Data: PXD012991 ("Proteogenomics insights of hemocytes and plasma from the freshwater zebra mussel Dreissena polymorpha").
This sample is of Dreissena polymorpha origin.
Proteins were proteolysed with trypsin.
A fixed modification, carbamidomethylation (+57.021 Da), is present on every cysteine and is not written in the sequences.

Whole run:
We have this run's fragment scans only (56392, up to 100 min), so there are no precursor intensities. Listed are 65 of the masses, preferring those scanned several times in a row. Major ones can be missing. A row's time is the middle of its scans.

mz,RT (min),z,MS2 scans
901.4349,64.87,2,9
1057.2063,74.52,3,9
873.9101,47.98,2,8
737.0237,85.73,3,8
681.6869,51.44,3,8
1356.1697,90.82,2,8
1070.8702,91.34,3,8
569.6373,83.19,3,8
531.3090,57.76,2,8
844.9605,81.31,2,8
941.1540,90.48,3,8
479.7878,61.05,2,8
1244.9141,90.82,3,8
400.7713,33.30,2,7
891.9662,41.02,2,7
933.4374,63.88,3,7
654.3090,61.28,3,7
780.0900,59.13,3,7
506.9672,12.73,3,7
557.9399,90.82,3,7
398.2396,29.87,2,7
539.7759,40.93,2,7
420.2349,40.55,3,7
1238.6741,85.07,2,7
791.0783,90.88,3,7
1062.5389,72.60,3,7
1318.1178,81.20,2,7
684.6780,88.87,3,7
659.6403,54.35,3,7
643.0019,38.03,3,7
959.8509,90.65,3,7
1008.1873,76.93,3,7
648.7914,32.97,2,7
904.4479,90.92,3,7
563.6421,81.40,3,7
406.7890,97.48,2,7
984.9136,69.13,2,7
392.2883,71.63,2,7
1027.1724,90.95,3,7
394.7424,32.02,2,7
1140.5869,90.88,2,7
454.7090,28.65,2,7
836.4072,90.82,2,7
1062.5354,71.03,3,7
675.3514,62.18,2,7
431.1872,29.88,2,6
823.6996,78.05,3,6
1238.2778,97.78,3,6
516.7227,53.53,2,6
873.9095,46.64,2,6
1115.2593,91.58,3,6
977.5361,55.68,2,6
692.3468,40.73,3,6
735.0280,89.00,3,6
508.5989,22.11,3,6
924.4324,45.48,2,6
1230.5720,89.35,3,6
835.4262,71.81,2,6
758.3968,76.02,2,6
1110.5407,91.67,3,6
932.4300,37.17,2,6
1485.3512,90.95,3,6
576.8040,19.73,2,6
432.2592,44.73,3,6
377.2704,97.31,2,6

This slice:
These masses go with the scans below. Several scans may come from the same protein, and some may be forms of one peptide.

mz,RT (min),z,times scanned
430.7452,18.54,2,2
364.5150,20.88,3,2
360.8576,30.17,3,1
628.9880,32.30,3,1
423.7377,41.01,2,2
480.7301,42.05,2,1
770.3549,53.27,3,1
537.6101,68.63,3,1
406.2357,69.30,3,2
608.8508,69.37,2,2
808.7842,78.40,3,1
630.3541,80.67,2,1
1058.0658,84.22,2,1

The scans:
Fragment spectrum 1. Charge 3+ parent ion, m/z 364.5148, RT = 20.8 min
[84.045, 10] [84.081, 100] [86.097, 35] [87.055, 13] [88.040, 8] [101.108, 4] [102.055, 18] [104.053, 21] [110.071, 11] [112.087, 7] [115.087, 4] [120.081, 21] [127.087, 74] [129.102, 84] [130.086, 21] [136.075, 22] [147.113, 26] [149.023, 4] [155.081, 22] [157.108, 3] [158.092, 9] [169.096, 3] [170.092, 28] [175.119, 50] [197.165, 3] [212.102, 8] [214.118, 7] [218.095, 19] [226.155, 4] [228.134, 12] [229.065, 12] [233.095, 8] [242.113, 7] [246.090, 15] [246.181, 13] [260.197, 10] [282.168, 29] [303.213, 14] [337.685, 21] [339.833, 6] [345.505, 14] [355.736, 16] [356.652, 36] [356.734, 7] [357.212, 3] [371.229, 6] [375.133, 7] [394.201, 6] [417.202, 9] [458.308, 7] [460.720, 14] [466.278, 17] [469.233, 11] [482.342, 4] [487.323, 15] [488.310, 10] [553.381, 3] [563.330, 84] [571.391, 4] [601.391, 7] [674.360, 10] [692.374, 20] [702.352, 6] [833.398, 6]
Peptide call: GPNMEPYKR
Confidence in the match: secure
From: Uncharacterized protein (DPMN_026635, A0A9D4LRI0)
Explained peaks:
[84.045, 10](imm E-H2O) [84.081, 100](imm K-NH3) [86.097, 35](n/a) [87.055, 13](imm N) [88.040, 8](n/a) [101.108, 4](imm K) [102.055, 18](imm E) [104.053, 21](imm M) [110.071, 11](n/a) [112.087, 7](imm R-NH3) [115.087, 4](n/a) [120.081, 21](n/a) [127.087, 74](a2) [129.102, 84](n/a) [130.086, 21](n/a) [136.075, 22](imm Y) [147.113, 26](n/a) [149.023, 4](n/a) [155.081, 22](b2) [157.108, 3](y1-H2O) [158.092, 9](y1-NH3) [169.096, 3](n/a) [170.092, 28](n/a) [175.119, 50](y1) [197.165, 3](n/a) [212.102, 8](n/a) [214.118, 7](n/a) [218.095, 19](n/a) [226.155, 4](n/a) [228.134, 12](n/a) [229.065, 12](n/a) [233.095, 8](n/a) [242.113, 7](n/a) [246.090, 15](n/a) [246.181, 13](n/a) [260.197, 10](n/a) [282.168, 29](y4^2) [303.213, 14](y2) [337.685, 21](y5-H2O^2) [339.833, 6](n/a) [345.505, 14](y8^3) [355.736, 16](n/a) [356.652, 36](n/a) [356.734, 7](n/a) [357.212, 3](n/a) [371.229, 6](n/a) [375.133, 7](int(NME)) [394.201, 6](n/a) [417.202, 9](n/a) [458.308, 7](n/a) [460.720, 14](y7-NH3^2) [466.278, 17](y3) [469.233, 11](y7^2) [482.342, 4](n/a) [487.323, 15](n/a) [488.310, 10](n/a) [553.381, 3](n/a) [563.330, 84](y4) [571.391, 4](n/a) [601.391, 7](n/a) [674.360, 10](y5-H2O) [692.374, 20](y5) [702.352, 6](n/a) [833.398, 6](n/a)

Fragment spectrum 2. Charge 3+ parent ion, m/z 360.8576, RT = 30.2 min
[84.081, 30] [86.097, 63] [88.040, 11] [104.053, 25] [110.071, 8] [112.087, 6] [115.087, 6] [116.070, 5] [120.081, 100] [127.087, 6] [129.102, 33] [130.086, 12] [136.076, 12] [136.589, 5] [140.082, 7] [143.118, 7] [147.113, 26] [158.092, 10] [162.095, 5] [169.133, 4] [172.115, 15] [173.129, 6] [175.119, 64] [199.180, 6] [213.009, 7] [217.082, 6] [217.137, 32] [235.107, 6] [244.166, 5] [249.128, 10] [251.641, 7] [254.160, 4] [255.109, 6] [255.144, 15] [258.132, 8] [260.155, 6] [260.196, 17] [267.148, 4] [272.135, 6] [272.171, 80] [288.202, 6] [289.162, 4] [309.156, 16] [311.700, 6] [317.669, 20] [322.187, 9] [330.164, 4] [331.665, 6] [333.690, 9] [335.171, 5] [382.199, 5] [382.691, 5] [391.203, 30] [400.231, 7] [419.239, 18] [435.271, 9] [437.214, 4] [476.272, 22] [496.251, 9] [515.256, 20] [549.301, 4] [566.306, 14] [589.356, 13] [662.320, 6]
Peptide call: DRKDFFPR
Confidence in the match: secure
From: Uncharacterized protein (DPMN_026635, A0A9D4LRI0)
Explained peaks:
[84.081, 30](imm K-NH3) [86.097, 63](n/a) [88.040, 11](a1) [104.053, 25](n/a) [110.071, 8](n/a) [112.087, 6](imm R-NH3) [115.087, 6](n/a) [116.070, 5](n/a) [120.081, 100](imm F) [127.087, 6](n/a) [129.102, 33](n/a) [130.086, 12](n/a) [136.076, 12](n/a) [136.589, 5](y2^2) [140.082, 7](n/a) [143.118, 7](n/a) [147.113, 26](n/a) [158.092, 10](y1-NH3) [162.095, 5](n/a) [169.133, 4](n/a) [172.115, 15](n/a) [173.129, 6](n/a) [175.119, 64](y1) [199.180, 6](n/a) [213.009, 7](n/a) [217.082, 6](n/a) [217.137, 32](n/a) [235.107, 6](n/a) [244.166, 5](n/a) [249.128, 10](b4-H2O^2) [251.641, 7](n/a) [254.160, 4](y2-H2O) [255.109, 6](b2-NH3) [255.144, 15](y2-NH3) [258.132, 8](b4^2) [260.155, 6](n/a) [260.196, 17](n/a) [267.148, 4](n/a) [272.135, 6](b2) [272.171, 80](y2) [288.202, 6](n/a) [289.162, 4](n/a) [309.156, 16](n/a) [311.700, 6](n/a) [317.669, 20](n/a) [322.187, 9](n/a) [330.164, 4](n/a) [331.665, 6](b5^2) [333.690, 9](n/a) [335.171, 5](n/a) [382.199, 5](n/a) [382.691, 5](n/a) [391.203, 30](n/a) [400.231, 7](b3) [419.239, 18](y3) [435.271, 9](n/a) [437.214, 4](n/a) [476.272, 22](n/a) [496.251, 9](n/a) [515.256, 20](b4) [549.301, 4](n/a) [566.306, 14](y4) [589.356, 13](n/a) [662.320, 6](b5)

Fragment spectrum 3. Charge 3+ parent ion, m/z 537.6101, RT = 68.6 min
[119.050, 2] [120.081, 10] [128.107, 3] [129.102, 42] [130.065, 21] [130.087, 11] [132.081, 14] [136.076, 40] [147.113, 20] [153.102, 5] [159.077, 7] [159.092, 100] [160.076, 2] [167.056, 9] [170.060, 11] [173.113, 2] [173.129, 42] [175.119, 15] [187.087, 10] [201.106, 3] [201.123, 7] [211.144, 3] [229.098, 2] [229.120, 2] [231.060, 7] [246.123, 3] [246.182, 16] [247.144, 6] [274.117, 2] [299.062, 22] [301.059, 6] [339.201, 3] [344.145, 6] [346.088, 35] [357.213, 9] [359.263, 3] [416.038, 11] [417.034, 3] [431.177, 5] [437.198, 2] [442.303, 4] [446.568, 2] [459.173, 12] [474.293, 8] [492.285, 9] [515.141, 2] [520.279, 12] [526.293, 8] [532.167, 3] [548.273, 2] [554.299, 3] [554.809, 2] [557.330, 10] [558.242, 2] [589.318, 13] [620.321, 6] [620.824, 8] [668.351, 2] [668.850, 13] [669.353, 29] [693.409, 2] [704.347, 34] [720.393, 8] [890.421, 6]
Peptide call: SIKLDYWDDDLVK as its M+1 isotope
Confidence in the match: secure
From: Uncharacterized protein (DPMN_026635, A0A9D4LRI0)
Explained peaks:
[119.050, 2](n/a) [120.081, 10](n/a) [128.107, 3](n/a) [129.102, 42](y1-H2O) [130.065, 21](n/a) [130.087, 11](y1-NH3) [132.081, 14](n/a) [136.076, 40](imm Y) [147.113, 20](y1) [153.102, 5](n/a) [159.077, 7](n/a) [159.092, 100](imm W) [160.076, 2](n/a) [167.056, 9](n/a) [170.060, 11](n/a) [173.113, 2](n/a) [173.129, 42](a2) [175.119, 15](n/a) [187.087, 10](n/a) [201.106, 3](n/a) [201.123, 7](b2) [211.144, 3](n/a) [229.098, 2](n/a) [229.120, 2](int(LD)) [231.060, 7](int(DD)) [246.123, 3](n/a) [246.182, 16](y2) [247.144, 6](n/a) [274.117, 2](n/a) [299.062, 22](n/a) [301.059, 6](n/a) [339.201, 3](n/a) [344.145, 6](int(DDL)) [346.088, 35](int(DDD)) [357.213, 9](int(KLD)) [359.263, 3](y3) [416.038, 11](n/a) [417.034, 3](n/a) [431.177, 5](n/a) [437.198, 2](n/a) [442.303, 4](b4) [446.568, 2](n/a) [459.173, 12](int(DDDL)) [474.293, 8](y4) [492.285, 9](n/a) [515.141, 2](n/a) [520.279, 12](int(KLDY)) [526.293, 8](n/a) [532.167, 3](int(WDDD)) [548.273, 2](n/a) [554.299, 3](n/a) [554.809, 2](n/a) [557.330, 10](b5) [558.242, 2](n/a) [589.318, 13](y5) [620.321, 6](n/a) [620.824, 8](n/a) [668.351, 2](n/a) [668.850, 13](n/a) [669.353, 29](n/a) [693.409, 2](n/a) [704.347, 34](y6) [720.393, 8](b6) [890.421, 6](y7)

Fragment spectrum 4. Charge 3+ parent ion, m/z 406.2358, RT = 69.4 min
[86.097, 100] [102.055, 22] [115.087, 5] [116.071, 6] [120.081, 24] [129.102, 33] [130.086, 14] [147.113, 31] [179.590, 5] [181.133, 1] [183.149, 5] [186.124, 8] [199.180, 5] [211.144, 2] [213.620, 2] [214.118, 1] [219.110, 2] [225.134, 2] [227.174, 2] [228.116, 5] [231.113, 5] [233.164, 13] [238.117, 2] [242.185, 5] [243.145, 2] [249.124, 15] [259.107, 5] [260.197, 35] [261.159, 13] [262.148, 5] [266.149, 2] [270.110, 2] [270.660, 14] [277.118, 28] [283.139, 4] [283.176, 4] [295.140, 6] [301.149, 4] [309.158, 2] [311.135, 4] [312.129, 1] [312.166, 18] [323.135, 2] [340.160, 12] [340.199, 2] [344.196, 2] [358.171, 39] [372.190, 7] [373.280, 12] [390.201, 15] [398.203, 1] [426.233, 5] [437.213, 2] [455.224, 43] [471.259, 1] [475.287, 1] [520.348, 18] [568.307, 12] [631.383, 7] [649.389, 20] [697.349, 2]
Peptide call: GKGDPLEFLLK
Confidence in the match: secure
From: Uncharacterized protein (DPMN_026635, A0A9D4LRI0)
Explained peaks:
[86.097, 100](imm L/I) [102.055, 22](imm E) [115.087, 5](n/a) [116.071, 6](n/a) [120.081, 24](imm F) [129.102, 33](y1-H2O) [130.086, 14](y1-NH3) [147.113, 31](y1) [179.590, 5](b4^2) [181.133, 1](n/a) [183.149, 5](int(PL-CO)) [186.124, 8](b2) [199.180, 5](int(LL-CO)) [211.144, 2](int(PL)) [213.620, 2](n/a) [214.118, 1](n/a) [219.110, 2](b5-H2O^2) [225.134, 2](b3-H2O) [227.174, 2](int(LL)) [228.116, 5](b5^2) [231.113, 5](n/a) [233.164, 13](int(FL-CO)) [238.117, 2](n/a) [242.185, 5](y2-H2O) [243.145, 2](b3) [249.124, 15](int(EF-CO)) [259.107, 5](int(EF-H2O)) [260.197, 35](y2) [261.159, 13](int(FL)) [262.148, 5](n/a) [266.149, 2](n/a) [270.110, 2](int(GDP)) [270.660, 14](n/a) [277.118, 28](int(EF)) [283.139, 4](n/a) [283.176, 4](n/a) [295.140, 6](n/a) [301.149, 4](int(KGD)) [309.158, 2](n/a) [311.135, 4](n/a) [312.129, 1](n/a) [312.166, 18](n/a) [323.135, 2](n/a) [340.160, 12](b4-H2O) [340.199, 2](n/a) [344.196, 2](n/a) [358.171, 39](b4) [372.190, 7](int(LEF-H2O)) [373.280, 12](y3) [390.201, 15](int(LEF)) [398.203, 1](int(KGDP)) [426.233, 5](n/a) [437.213, 2](b5-H2O) [455.224, 43](b5) [471.259, 1](n/a) [475.287, 1](n/a) [520.348, 18](y4) [568.307, 12](b6) [631.383, 7](y5-H2O) [649.389, 20](y5) [697.349, 2](b7)

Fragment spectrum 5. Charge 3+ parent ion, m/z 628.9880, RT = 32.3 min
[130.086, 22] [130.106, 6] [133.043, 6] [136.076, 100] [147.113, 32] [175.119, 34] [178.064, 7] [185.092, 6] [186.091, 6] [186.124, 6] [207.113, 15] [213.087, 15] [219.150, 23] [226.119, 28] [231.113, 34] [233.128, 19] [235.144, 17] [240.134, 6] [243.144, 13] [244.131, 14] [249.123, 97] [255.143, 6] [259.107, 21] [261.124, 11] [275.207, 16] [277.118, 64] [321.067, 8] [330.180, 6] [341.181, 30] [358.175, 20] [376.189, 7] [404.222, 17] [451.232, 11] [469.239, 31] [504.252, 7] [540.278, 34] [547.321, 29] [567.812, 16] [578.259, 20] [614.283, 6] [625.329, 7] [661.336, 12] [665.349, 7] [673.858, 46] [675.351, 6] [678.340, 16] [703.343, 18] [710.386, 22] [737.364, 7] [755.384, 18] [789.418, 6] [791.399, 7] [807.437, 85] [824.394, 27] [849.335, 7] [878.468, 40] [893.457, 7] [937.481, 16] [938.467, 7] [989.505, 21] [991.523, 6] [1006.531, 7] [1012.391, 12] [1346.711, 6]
Peptide call: EFVYPDKQAPYSANKK
Confidence in the match: secure
From: Uncharacterized protein (DPMN_026635, A0A9D4LRI0)
Explained peaks:
[130.086, 22](y1-NH3) [130.106, 6](n/a) [133.043, 6](n/a) [136.076, 100](imm Y) [147.113, 32](y1) [175.119, 34](n/a) [178.064, 7](n/a) [185.092, 6](int(PD-CO)) [186.091, 6](n/a) [186.124, 6](n/a) [207.113, 15](n/a) [213.087, 15](int(PD)) [219.150, 23](n/a) [226.119, 28](n/a) [231.113, 34](n/a) [233.128, 19](int(YP-CO)) [235.144, 17](n/a) [240.134, 6](n/a) [243.144, 13](int(NK)) [244.131, 14](int(DK)) [249.123, 97](a2) [255.143, 6](n/a) [259.107, 21](b2-H2O) [261.124, 11](int(YP)) [275.207, 16](y2) [277.118, 64](b2) [321.067, 8](n/a) [330.180, 6](n/a) [341.181, 30](int(PDK)) [358.175, 20](b3-H2O) [376.189, 7](b3) [404.222, 17](y7^2) [451.232, 11](n/a) [469.239, 31](int(PDKQ)) [504.252, 7](b8^2) [540.278, 34](int(PDKQA)) [547.321, 29](y5) [567.812, 16](y10^2) [578.259, 20](n/a) [614.283, 6](n/a) [625.329, 7](y11^2) [661.336, 12](n/a) [665.349, 7](y12-NH3^2) [673.858, 46](y12^2) [675.351, 6](n/a) [678.340, 16](n/a) [703.343, 18](n/a) [710.386, 22](y6) [737.364, 7](n/a) [755.384, 18](y13^2) [789.418, 6](y7-H2O) [791.399, 7](n/a) [807.437, 85](y7) [824.394, 27](n/a) [849.335, 7](n/a) [878.468, 40](y8) [893.457, 7](n/a) [937.481, 16](n/a) [938.467, 7](n/a) [989.505, 21](y9-NH3) [991.523, 6](n/a) [1006.531, 7](y9) [1012.391, 12](n/a) [1346.711, 6](y12)

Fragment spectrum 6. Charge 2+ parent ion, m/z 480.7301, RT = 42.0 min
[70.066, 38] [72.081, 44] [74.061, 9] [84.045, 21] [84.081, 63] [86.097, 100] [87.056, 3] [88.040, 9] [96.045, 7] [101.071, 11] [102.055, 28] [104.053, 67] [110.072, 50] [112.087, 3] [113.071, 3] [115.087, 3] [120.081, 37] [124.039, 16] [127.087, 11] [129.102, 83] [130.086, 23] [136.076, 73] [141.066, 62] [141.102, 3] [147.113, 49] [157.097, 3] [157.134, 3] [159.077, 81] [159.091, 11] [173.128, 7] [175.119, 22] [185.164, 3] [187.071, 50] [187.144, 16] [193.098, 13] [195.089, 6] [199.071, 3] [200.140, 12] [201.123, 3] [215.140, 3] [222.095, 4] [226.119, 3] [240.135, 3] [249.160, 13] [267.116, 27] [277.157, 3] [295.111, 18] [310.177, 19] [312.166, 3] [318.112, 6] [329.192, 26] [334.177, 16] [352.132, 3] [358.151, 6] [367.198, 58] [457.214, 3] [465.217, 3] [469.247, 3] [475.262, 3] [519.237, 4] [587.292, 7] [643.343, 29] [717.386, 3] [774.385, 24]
Peptide call: GEMYIGYK
Confidence in the match: secure
From: Uncharacterized protein (DPMN_026635, A0A9D4LRI0)
Explained peaks:
[70.066, 38](n/a) [72.081, 44](n/a) [74.061, 9](n/a) [84.045, 21](imm E-H2O) [84.081, 63](imm K-NH3) [86.097, 100](imm L/I) [87.056, 3](n/a) [88.040, 9](n/a) [96.045, 7](n/a) [101.071, 11](n/a) [102.055, 28](imm E) [104.053, 67](imm M) [110.072, 50](n/a) [112.087, 3](n/a) [113.071, 3](n/a) [115.087, 3](n/a) [120.081, 37](n/a) [124.039, 16](n/a) [127.087, 11](n/a) [129.102, 83](y1-H2O) [130.086, 23](y1-NH3) [136.076, 73](imm Y) [141.066, 62](n/a) [141.102, 3](n/a) [147.113, 49](y1) [157.097, 3](n/a) [157.134, 3](n/a) [159.077, 81](a2) [159.091, 11](n/a) [173.128, 7](n/a) [175.119, 22](n/a) [185.164, 3](n/a) [187.071, 50](b2) [187.144, 16](n/a) [193.098, 13](n/a) [195.089, 6](n/a) [199.071, 3](n/a) [200.140, 12](n/a) [201.123, 3](n/a) [215.140, 3](n/a) [222.095, 4](n/a) [226.119, 3](n/a) [240.135, 3](n/a) [249.160, 13](n/a) [267.116, 27](int(MY-CO)) [277.157, 3](n/a) [295.111, 18](int(MY)) [310.177, 19](y2) [312.166, 3](n/a) [318.112, 6](b3) [329.192, 26](n/a) [334.177, 16](int(YIG)) [352.132, 3](n/a) [358.151, 6](n/a) [367.198, 58](y3) [457.214, 3](n/a) [465.217, 3](int(MYIG)) [469.247, 3](n/a) [475.262, 3](n/a) [519.237, 4](n/a) [587.292, 7](n/a) [643.343, 29](y5) [717.386, 3](n/a) [774.385, 24](y6)

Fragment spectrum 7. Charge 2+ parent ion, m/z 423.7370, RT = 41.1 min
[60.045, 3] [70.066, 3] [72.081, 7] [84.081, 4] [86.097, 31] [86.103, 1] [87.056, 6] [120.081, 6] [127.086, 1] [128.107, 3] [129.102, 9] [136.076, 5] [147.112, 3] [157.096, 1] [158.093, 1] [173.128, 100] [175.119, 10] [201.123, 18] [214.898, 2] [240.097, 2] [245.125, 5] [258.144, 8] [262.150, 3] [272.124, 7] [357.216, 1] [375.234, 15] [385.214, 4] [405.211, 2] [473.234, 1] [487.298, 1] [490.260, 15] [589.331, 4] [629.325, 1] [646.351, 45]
Peptide call: SLGVDISR
Confidence in the match: secure
From: Uncharacterized protein (DPMN_026635, A0A9D4LRI0)
Explained peaks:
[60.045, 3](a1) [70.066, 3](n/a) [72.081, 7](imm V) [84.081, 4](n/a) [86.097, 31](imm L/I) [86.103, 1](n/a) [87.056, 6](n/a) [120.081, 6](n/a) [127.086, 1](n/a) [128.107, 3](n/a) [129.102, 9](int(GV-CO)) [136.076, 5](n/a) [147.112, 3](n/a) [157.096, 1](int(GV)) [158.093, 1](y1-NH3) [173.128, 100](a2) [175.119, 10](y1) [201.123, 18](b2) [214.898, 2](n/a) [240.097, 2](n/a) [245.125, 5](y2-NH3) [258.144, 8](b3) [262.150, 3](y2) [272.124, 7](int(GVD)) [357.216, 1](b4) [375.234, 15](y3) [385.214, 4](n/a) [405.211, 2](n/a) [473.234, 1](y4-NH3) [487.298, 1](n/a) [490.260, 15](y4) [589.331, 4](y5) [629.325, 1](y6-NH3) [646.351, 45](y6)

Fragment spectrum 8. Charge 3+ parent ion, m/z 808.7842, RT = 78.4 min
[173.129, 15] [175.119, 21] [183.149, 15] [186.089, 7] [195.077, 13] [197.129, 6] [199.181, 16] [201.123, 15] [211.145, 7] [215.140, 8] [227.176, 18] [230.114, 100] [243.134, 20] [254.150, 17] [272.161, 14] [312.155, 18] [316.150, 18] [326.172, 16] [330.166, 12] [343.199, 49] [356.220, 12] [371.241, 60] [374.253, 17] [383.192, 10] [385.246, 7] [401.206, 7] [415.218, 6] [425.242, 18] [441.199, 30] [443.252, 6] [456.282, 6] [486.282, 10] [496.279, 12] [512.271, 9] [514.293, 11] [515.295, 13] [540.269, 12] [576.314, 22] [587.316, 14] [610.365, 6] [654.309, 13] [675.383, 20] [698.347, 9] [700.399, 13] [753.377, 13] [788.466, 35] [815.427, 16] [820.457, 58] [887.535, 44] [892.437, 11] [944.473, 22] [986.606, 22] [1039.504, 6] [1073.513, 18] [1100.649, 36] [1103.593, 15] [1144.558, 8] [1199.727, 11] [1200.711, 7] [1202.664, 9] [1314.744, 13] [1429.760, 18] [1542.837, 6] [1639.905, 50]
Peptide call: TQLIESIPLDDVNVVLVSDKAR
Confidence in the match: secure
From: Uncharacterized protein (DPMN_026635, A0A9D4LRI0)
Explained peaks:
[173.129, 15](int(SI-CO)) [175.119, 21](y1) [183.149, 15](int(IP-CO)) [186.089, 7](n/a) [195.077, 13](n/a) [197.129, 6](n/a) [199.181, 16](int(LI-CO)) [201.123, 15](int(SI)) [211.145, 7](int(IP)) [215.140, 8](int(IE-CO)) [227.176, 18](int(LI)) [230.114, 100](b2) [243.134, 20](int(IE)) [254.150, 17](n/a) [272.161, 14](n/a) [312.155, 18](int(IES-H2O)) [316.150, 18](n/a) [326.172, 16](b3-NH3) [330.166, 12](int(IES)) [343.199, 49](b3) [356.220, 12](int(LIE)) [371.241, 60](n/a) [374.253, 17](y3) [383.192, 10](n/a) [385.246, 7](n/a) [401.206, 7](n/a) [415.218, 6](int(LVSD)) [425.242, 18](n/a) [441.199, 30](int(PLDD)) [443.252, 6](int(LIES)) [456.282, 6](b4) [486.282, 10](n/a) [496.279, 12](n/a) [512.271, 9](n/a) [514.293, 11](n/a) [515.295, 13](n/a) [540.269, 12](int(PLDDV)) [576.314, 22](y5) [587.316, 14](n/a) [610.365, 6](n/a) [654.309, 13](int(PLDDVN)) [675.383, 20](y6) [698.347, 9](n/a) [700.399, 13](n/a) [753.377, 13](n/a) [788.466, 35](y7) [815.427, 16](n/a) [820.457, 58](y15^2) [887.535, 44](y8) [892.437, 11](n/a) [944.473, 22](n/a) [986.606, 22](y9) [1039.504, 6](n/a) [1073.513, 18](n/a) [1100.649, 36](y10) [1103.593, 15](n/a) [1144.558, 8](n/a) [1199.727, 11](y11) [1200.711, 7](n/a) [1202.664, 9](n/a) [1314.744, 13](y12) [1429.760, 18](y13) [1542.837, 6](y14) [1639.905, 50](y15)

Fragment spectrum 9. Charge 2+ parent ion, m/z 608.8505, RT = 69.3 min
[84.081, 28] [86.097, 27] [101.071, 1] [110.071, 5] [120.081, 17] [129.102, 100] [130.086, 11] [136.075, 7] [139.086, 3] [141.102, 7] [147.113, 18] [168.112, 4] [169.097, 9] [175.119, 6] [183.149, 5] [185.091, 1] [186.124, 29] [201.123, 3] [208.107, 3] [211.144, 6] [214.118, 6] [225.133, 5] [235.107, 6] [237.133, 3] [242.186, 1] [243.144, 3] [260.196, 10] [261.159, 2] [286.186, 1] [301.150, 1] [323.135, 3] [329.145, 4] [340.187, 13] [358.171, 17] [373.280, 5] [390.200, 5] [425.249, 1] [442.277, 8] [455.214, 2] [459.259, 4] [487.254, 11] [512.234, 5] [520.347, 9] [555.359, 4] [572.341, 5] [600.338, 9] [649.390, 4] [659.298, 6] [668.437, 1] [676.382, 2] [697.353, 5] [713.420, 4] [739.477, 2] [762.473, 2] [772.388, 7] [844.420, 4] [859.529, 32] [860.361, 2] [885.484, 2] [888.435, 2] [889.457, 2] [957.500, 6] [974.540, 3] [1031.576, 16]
The same neutral mass as scan 4, in a different charge state and at about the same time. The peaks in common include that scan's b3, b4, b7, y1, y2, y3, y4 and y5.
Peptide call: GKGDPLEFLLK
Confidence in the match: secure
From: Uncharacterized protein (DPMN_026635, A0A9D4LRI0)
Explained peaks:
[84.081, 28](imm K-NH3) [86.097, 27](imm L/I) [101.071, 1](n/a) [110.071, 5](n/a) [120.081, 17](imm F) [129.102, 100](y1-H2O) [130.086, 11](y1-NH3) [136.075, 7](n/a) [139.086, 3](n/a) [141.102, 7](n/a) [147.113, 18](y1) [168.112, 4](b2-H2O) [169.097, 9](b2-NH3) [175.119, 6](n/a) [183.149, 5](int(PL-CO)) [185.091, 1](n/a) [186.124, 29](b2) [201.123, 3](n/a) [208.107, 3](n/a) [211.144, 6](int(PL)) [214.118, 6](n/a) [225.133, 5](b3-H2O) [235.107, 6](n/a) [237.133, 3](n/a) [242.186, 1](y2-H2O) [243.144, 3](b3) [260.196, 10](y2) [261.159, 2](int(FL)) [286.186, 1](n/a) [301.150, 1](int(KGD)) [323.135, 3](n/a) [329.145, 4](n/a) [340.187, 13](int(PLE)) [358.171, 17](b4) [373.280, 5](y3) [390.200, 5](int(LEF)) [425.249, 1](n/a) [442.277, 8](n/a) [455.214, 2](int(DPLE)) [459.259, 4](n/a) [487.254, 11](int(PLEF)) [512.234, 5](n/a) [520.347, 9](y4) [555.359, 4](n/a) [572.341, 5](n/a) [600.338, 9](prec-NH3^2) [649.390, 4](y5) [659.298, 6](n/a) [668.437, 1](n/a) [676.382, 2](n/a) [697.353, 5](b7) [713.420, 4](int(PLEFLL)) [739.477, 2](n/a) [762.473, 2](y6) [772.388, 7](n/a) [844.420, 4](b8) [859.529, 32](y7) [860.361, 2](n/a) [885.484, 2](n/a) [888.435, 2](n/a) [889.457, 2](n/a) [957.500, 6](b9) [974.540, 3](n/a) [1031.576, 16](y9)

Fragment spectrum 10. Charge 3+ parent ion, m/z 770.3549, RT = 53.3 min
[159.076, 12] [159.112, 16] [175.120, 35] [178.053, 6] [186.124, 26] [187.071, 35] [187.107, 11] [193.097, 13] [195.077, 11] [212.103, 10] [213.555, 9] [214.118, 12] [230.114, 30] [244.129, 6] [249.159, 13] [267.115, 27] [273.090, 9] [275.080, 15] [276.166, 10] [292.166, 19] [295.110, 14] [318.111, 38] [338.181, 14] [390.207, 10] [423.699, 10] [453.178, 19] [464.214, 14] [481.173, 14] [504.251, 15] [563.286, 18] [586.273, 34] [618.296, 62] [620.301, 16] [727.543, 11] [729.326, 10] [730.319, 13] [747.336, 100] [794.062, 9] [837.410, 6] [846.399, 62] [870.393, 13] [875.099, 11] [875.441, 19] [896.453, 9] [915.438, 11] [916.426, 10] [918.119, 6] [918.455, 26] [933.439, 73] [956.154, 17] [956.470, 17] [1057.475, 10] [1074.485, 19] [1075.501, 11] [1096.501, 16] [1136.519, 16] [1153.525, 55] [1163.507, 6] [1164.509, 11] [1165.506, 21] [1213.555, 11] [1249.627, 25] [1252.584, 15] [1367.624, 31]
Peptide call: GEMYIGYKDVGYSVENNNTR
Confidence in the match: secure
From: Uncharacterized protein (DPMN_026635, A0A9D4LRI0)
Explained peaks:
[159.076, 12](a2) [159.112, 16](int(SV-CO)) [175.120, 35](y1) [178.053, 6](n/a) [186.124, 26](n/a) [187.071, 35](b2) [187.107, 11](int(SV)) [193.097, 13](n/a) [195.077, 11](n/a) [212.103, 10](n/a) [213.555, 9](n/a) [214.118, 12](n/a) [230.114, 30](n/a) [244.129, 6](int(KD)) [249.159, 13](n/a) [267.115, 27](int(MY-CO)) [273.090, 9](n/a) [275.080, 15](n/a) [276.166, 10](y2) [292.166, 19](int(YK)) [295.110, 14](int(MY)) [318.111, 38](b3) [338.181, 14](n/a) [390.207, 10](y3) [423.699, 10](y7^2) [453.178, 19](a4) [464.214, 14](int(GYKD)) [481.173, 14](b4) [504.251, 15](y4) [563.286, 18](n/a) [586.273, 34](n/a) [618.296, 62](y5) [620.301, 16](n/a) [727.543, 11](n/a) [729.326, 10](y6-H2O) [730.319, 13](y6-NH3) [747.336, 100](y6) [794.062, 9](n/a) [837.410, 6](n/a) [846.399, 62](y7) [870.393, 13](n/a) [875.099, 11](n/a) [875.441, 19](n/a) [896.453, 9](n/a) [915.438, 11](y8-H2O) [916.426, 10](n/a) [918.119, 6](n/a) [918.455, 26](n/a) [933.439, 73](y8) [956.154, 17](n/a) [956.470, 17](n/a) [1057.475, 10](b9) [1074.485, 19](n/a) [1075.501, 11](n/a) [1096.501, 16](y9) [1136.519, 16](n/a) [1153.525, 55](y10) [1163.507, 6](n/a) [1164.509, 11](n/a) [1165.506, 21](n/a) [1213.555, 11](b11) [1249.627, 25](n/a) [1252.584, 15](y11) [1367.624, 31](y12)

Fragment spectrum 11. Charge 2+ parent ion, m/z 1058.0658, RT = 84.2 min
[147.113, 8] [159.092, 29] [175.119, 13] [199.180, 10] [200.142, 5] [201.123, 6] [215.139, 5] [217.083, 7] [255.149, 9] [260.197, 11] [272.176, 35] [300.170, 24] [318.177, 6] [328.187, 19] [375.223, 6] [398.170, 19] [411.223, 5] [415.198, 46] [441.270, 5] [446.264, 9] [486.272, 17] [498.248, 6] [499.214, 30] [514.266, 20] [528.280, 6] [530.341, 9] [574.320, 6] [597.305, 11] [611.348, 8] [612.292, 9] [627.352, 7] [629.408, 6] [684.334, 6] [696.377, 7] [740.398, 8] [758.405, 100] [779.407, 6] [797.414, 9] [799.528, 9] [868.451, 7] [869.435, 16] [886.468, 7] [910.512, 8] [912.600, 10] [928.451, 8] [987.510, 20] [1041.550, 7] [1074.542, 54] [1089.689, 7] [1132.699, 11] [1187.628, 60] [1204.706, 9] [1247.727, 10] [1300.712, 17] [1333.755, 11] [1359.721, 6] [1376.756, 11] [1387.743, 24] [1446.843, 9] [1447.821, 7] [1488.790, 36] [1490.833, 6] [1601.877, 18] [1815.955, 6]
Peptide call: WIDVLTSIISTQPSQADIK
Confidence in the match: secure
From: Uncharacterized protein (DPMN_026635, A0A9D4LRI0)
Explained peaks:
[147.113, 8](y1) [159.092, 29](imm W) [175.119, 13](n/a) [199.180, 10](n/a) [200.142, 5](n/a) [201.123, 6](int(SI)) [215.139, 5](int(LT)) [217.083, 7](n/a) [255.149, 9](n/a) [260.197, 11](y2) [272.176, 35](a2) [300.170, 24](b2) [318.177, 6](n/a) [328.187, 19](int(IDV)) [375.223, 6](y3) [398.170, 19](n/a) [411.223, 5](n/a) [415.198, 46](b3) [441.270, 5](int(IDVL)) [446.264, 9](y4) [486.272, 17](a4) [498.248, 6](n/a) [499.214, 30](int(PSQAD)) [514.266, 20](b4) [528.280, 6](n/a) [530.341, 9](n/a) [574.320, 6](y5) [597.305, 11](n/a) [611.348, 8](n/a) [612.292, 9](n/a) [627.352, 7](b5) [629.408, 6](n/a) [684.334, 6](n/a) [696.377, 7](n/a) [740.398, 8](y7-H2O) [758.405, 100](y7) [779.407, 6](n/a) [797.414, 9](b7-H2O) [799.528, 9](n/a) [868.451, 7](y8-H2O) [869.435, 16](y8-NH3) [886.468, 7](y8) [910.512, 8](b8-H2O) [912.600, 10](n/a) [928.451, 8](n/a) [987.510, 20](y9) [1041.550, 7](n/a) [1074.542, 54](y10) [1089.689, 7](n/a) [1132.699, 11](n/a) [1187.628, 60](y11) [1204.706, 9](n/a) [1247.727, 10](n/a) [1300.712, 17](y12) [1333.755, 11](n/a) [1359.721, 6](n/a) [1376.756, 11](n/a) [1387.743, 24](y13) [1446.843, 9](n/a) [1447.821, 7](n/a) [1488.790, 36](y14) [1490.833, 6](n/a) [1601.877, 18](y15) [1815.955, 6](y17)

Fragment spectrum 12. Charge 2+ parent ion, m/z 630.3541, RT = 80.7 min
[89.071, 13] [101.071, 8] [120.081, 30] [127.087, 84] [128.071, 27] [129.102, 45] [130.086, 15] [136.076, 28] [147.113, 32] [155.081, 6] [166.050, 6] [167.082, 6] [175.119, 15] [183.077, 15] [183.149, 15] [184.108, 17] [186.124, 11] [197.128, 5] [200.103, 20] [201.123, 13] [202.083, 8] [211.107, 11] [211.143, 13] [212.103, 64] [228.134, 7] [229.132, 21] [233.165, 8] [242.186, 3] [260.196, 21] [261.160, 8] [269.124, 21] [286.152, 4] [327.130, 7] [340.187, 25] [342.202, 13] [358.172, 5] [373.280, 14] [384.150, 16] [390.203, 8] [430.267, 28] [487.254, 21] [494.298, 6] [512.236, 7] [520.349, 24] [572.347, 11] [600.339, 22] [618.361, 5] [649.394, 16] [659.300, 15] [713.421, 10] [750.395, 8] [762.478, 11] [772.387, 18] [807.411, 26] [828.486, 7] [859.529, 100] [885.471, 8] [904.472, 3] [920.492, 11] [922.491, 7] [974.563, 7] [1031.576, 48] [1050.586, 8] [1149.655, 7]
Against scan 9, the neutral mass is about 43.01 Da heavier. The peaks in common include scan 9's y1, y2, y3, y4, y5, y6, y7 and y9. Shifted by that mass: scan 9's b2 to 229.132, b3 to 286.152.
Peptide call: GK[+43.0058]GDPLEFLLK
Confidence in the match: probable
Alternatives: [+43.0058]-GKGDPLEFLLK - outside chance
The peaks do not settle the modification site.
From: Uncharacterized protein (DPMN_026635, A0A9D4LRI0)
Explained peaks, taking the likeliest candidate:
[89.071, 13](n/a) [101.071, 8](n/a) [120.081, 30](imm F) [127.087, 84](n/a) [128.071, 27](n/a) [129.102, 45](y1-H2O) [130.086, 15](y1-NH3) [136.076, 28](n/a) [147.113, 32](y1) [155.081, 6](n/a) [166.050, 6](n/a) [167.082, 6](n/a) [175.119, 15](n/a) [183.077, 15](n/a) [183.149, 15](int(PL-CO)) [184.108, 17](n/a) [186.124, 11](n/a) [197.128, 5](n/a) [200.103, 20](n/a) [201.123, 13](n/a) [202.083, 8](n/a) [211.107, 11](n/a) [211.143, 13](int(PL)) [212.103, 64](b2-NH3) [228.134, 7](n/a) [229.132, 21](b2) [233.165, 8](int(FL-CO)) [242.186, 3](y2-H2O) [260.196, 21](y2) [261.160, 8](int(FL)) [269.124, 21](b3-NH3) [286.152, 4](b3) [327.130, 7](n/a) [340.187, 25](int(PLE)) [342.202, 13](n/a) [358.172, 5](n/a) [373.280, 14](y3) [384.150, 16](b4-NH3) [390.203, 8](int(LEF)) [430.267, 28](y7^2) [487.254, 21](int(PLEF)) [494.298, 6](n/a) [512.236, 7](n/a) [520.349, 24](y4) [572.347, 11](n/a) [600.339, 22](int(PLEFL)) [618.361, 5](n/a) [649.394, 16](y5) [659.300, 15](n/a) [713.421, 10](int(PLEFLL)) [750.395, 8](n/a) [762.478, 11](y6) [772.387, 18](n/a) [807.411, 26](n/a) [828.486, 7](n/a) [859.529, 100](y7) [885.471, 8](n/a) [904.472, 3](n/a) [920.492, 11](n/a) [922.491, 7](n/a) [974.563, 7](y8) [1031.576, 48](y9) [1050.586, 8](n/a) [1149.655, 7](n/a)

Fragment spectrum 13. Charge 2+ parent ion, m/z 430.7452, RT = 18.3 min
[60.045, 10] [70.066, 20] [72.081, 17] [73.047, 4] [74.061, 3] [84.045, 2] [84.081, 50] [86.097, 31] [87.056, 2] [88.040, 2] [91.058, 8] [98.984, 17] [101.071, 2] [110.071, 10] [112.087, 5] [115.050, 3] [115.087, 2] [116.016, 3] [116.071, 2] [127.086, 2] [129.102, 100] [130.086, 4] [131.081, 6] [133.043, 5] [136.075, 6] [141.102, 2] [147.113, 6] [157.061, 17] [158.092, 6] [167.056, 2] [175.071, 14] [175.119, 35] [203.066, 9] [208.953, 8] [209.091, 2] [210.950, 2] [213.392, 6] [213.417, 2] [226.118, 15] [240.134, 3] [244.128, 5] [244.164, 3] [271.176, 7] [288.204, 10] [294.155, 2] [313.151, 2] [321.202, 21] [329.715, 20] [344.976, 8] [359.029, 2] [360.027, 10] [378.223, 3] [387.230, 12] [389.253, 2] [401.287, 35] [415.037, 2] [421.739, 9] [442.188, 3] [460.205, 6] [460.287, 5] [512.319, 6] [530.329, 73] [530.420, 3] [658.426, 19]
Peptide call: SDKELLR
Confidence in the match: secure
From: Uncharacterized protein (DPMN_026635, A0A9D4LRI0)
Explained peaks:
[60.045, 10](a1) [70.066, 20](n/a) [72.081, 17](n/a) [73.047, 4](n/a) [74.061, 3](n/a) [84.045, 2](imm E-H2O) [84.081, 50](imm K-NH3) [86.097, 31](imm L/I) [87.056, 2](n/a) [88.040, 2](imm D) [91.058, 8](n/a) [98.984, 17](n/a) [101.071, 2](n/a) [110.071, 10](n/a) [112.087, 5](imm R-NH3) [115.050, 3](n/a) [115.087, 2](n/a) [116.016, 3](n/a) [116.071, 2](n/a) [127.086, 2](n/a) [129.102, 100](n/a) [130.086, 4](n/a) [131.081, 6](n/a) [133.043, 5](n/a) [136.075, 6](n/a) [141.102, 2](n/a) [147.113, 6](n/a) [157.061, 17](n/a) [158.092, 6](y1-NH3) [167.056, 2](n/a) [175.071, 14](a2) [175.119, 35](y1) [203.066, 9](b2) [208.953, 8](n/a) [209.091, 2](n/a) [210.950, 2](n/a) [213.392, 6](n/a) [213.417, 2](n/a) [226.118, 15](n/a) [240.134, 3](n/a) [244.128, 5](int(DK)) [244.164, 3](n/a) [271.176, 7](y2-NH3) [288.204, 10](y2) [294.155, 2](n/a) [313.151, 2](b3-H2O) [321.202, 21](y5-NH3^2) [329.715, 20](y5^2) [344.976, 8](n/a) [359.029, 2](n/a) [360.027, 10](n/a) [378.223, 3](y6-H2O^2) [387.230, 12](y6^2) [389.253, 2](n/a) [401.287, 35](y3) [415.037, 2](n/a) [421.739, 9](prec-H2O^2) [442.188, 3](b4-H2O) [460.205, 6](b4) [460.287, 5](n/a) [512.319, 6](y4-H2O) [530.329, 73](y4) [530.420, 3](n/a) [658.426, 19](y5)

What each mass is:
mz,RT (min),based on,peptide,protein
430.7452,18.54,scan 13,SDKELLR,Uncharacterized protein (A0A9D4LRI0)
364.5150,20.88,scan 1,GPNMEPYKR,Uncharacterized protein (A0A9D4LRI0)
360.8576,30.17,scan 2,DRKDFFPR,Uncharacterized protein (A0A9D4LRI0)
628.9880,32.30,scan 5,EFVYPDKQAPYSANKK,Uncharacterized protein (A0A9D4LRI0)
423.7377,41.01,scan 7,SLGVDISR,Uncharacterized protein (A0A9D4LRI0)
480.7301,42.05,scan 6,GEMYIGYK,Uncharacterized protein (A0A9D4LRI0)
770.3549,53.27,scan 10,GEMYIGYKDVGYSVENNNTR,Uncharacterized protein (A0A9D4LRI0)
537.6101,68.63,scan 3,SIKLDYWDDDLVK as its M+1 isotope,Uncharacterized protein (A0A9D4LRI0)
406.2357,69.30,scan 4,GKGDPLEFLLK,Uncharacterized protein (A0A9D4LRI0)
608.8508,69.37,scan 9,GKGDPLEFLLK,Uncharacterized protein (A0A9D4LRI0)
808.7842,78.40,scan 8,TQLIESIPLDDVNVVLVSDKAR,Uncharacterized protein (A0A9D4LRI0)
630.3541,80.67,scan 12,GK[+43.0058]GDPLEFLLK (site uncertain),Uncharacterized protein (A0A9D4LRI0)
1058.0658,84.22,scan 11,WIDVLTSIISTQPSQADIK,Uncharacterized protein (A0A9D4LRI0)

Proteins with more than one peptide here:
- Scans 1, 2, 3, 4, 5, 6, 7, 8, 9, 10, 11, 12 and 13: 11 peptides of Uncharacterized protein (DPMN_026635, A0A9D4LRI0). These scans cover residues 51-58, 61-73, 101-107, 119-134, 144-151, 168-189, 263-271, 294-324 and 343-361 of its 371 residues.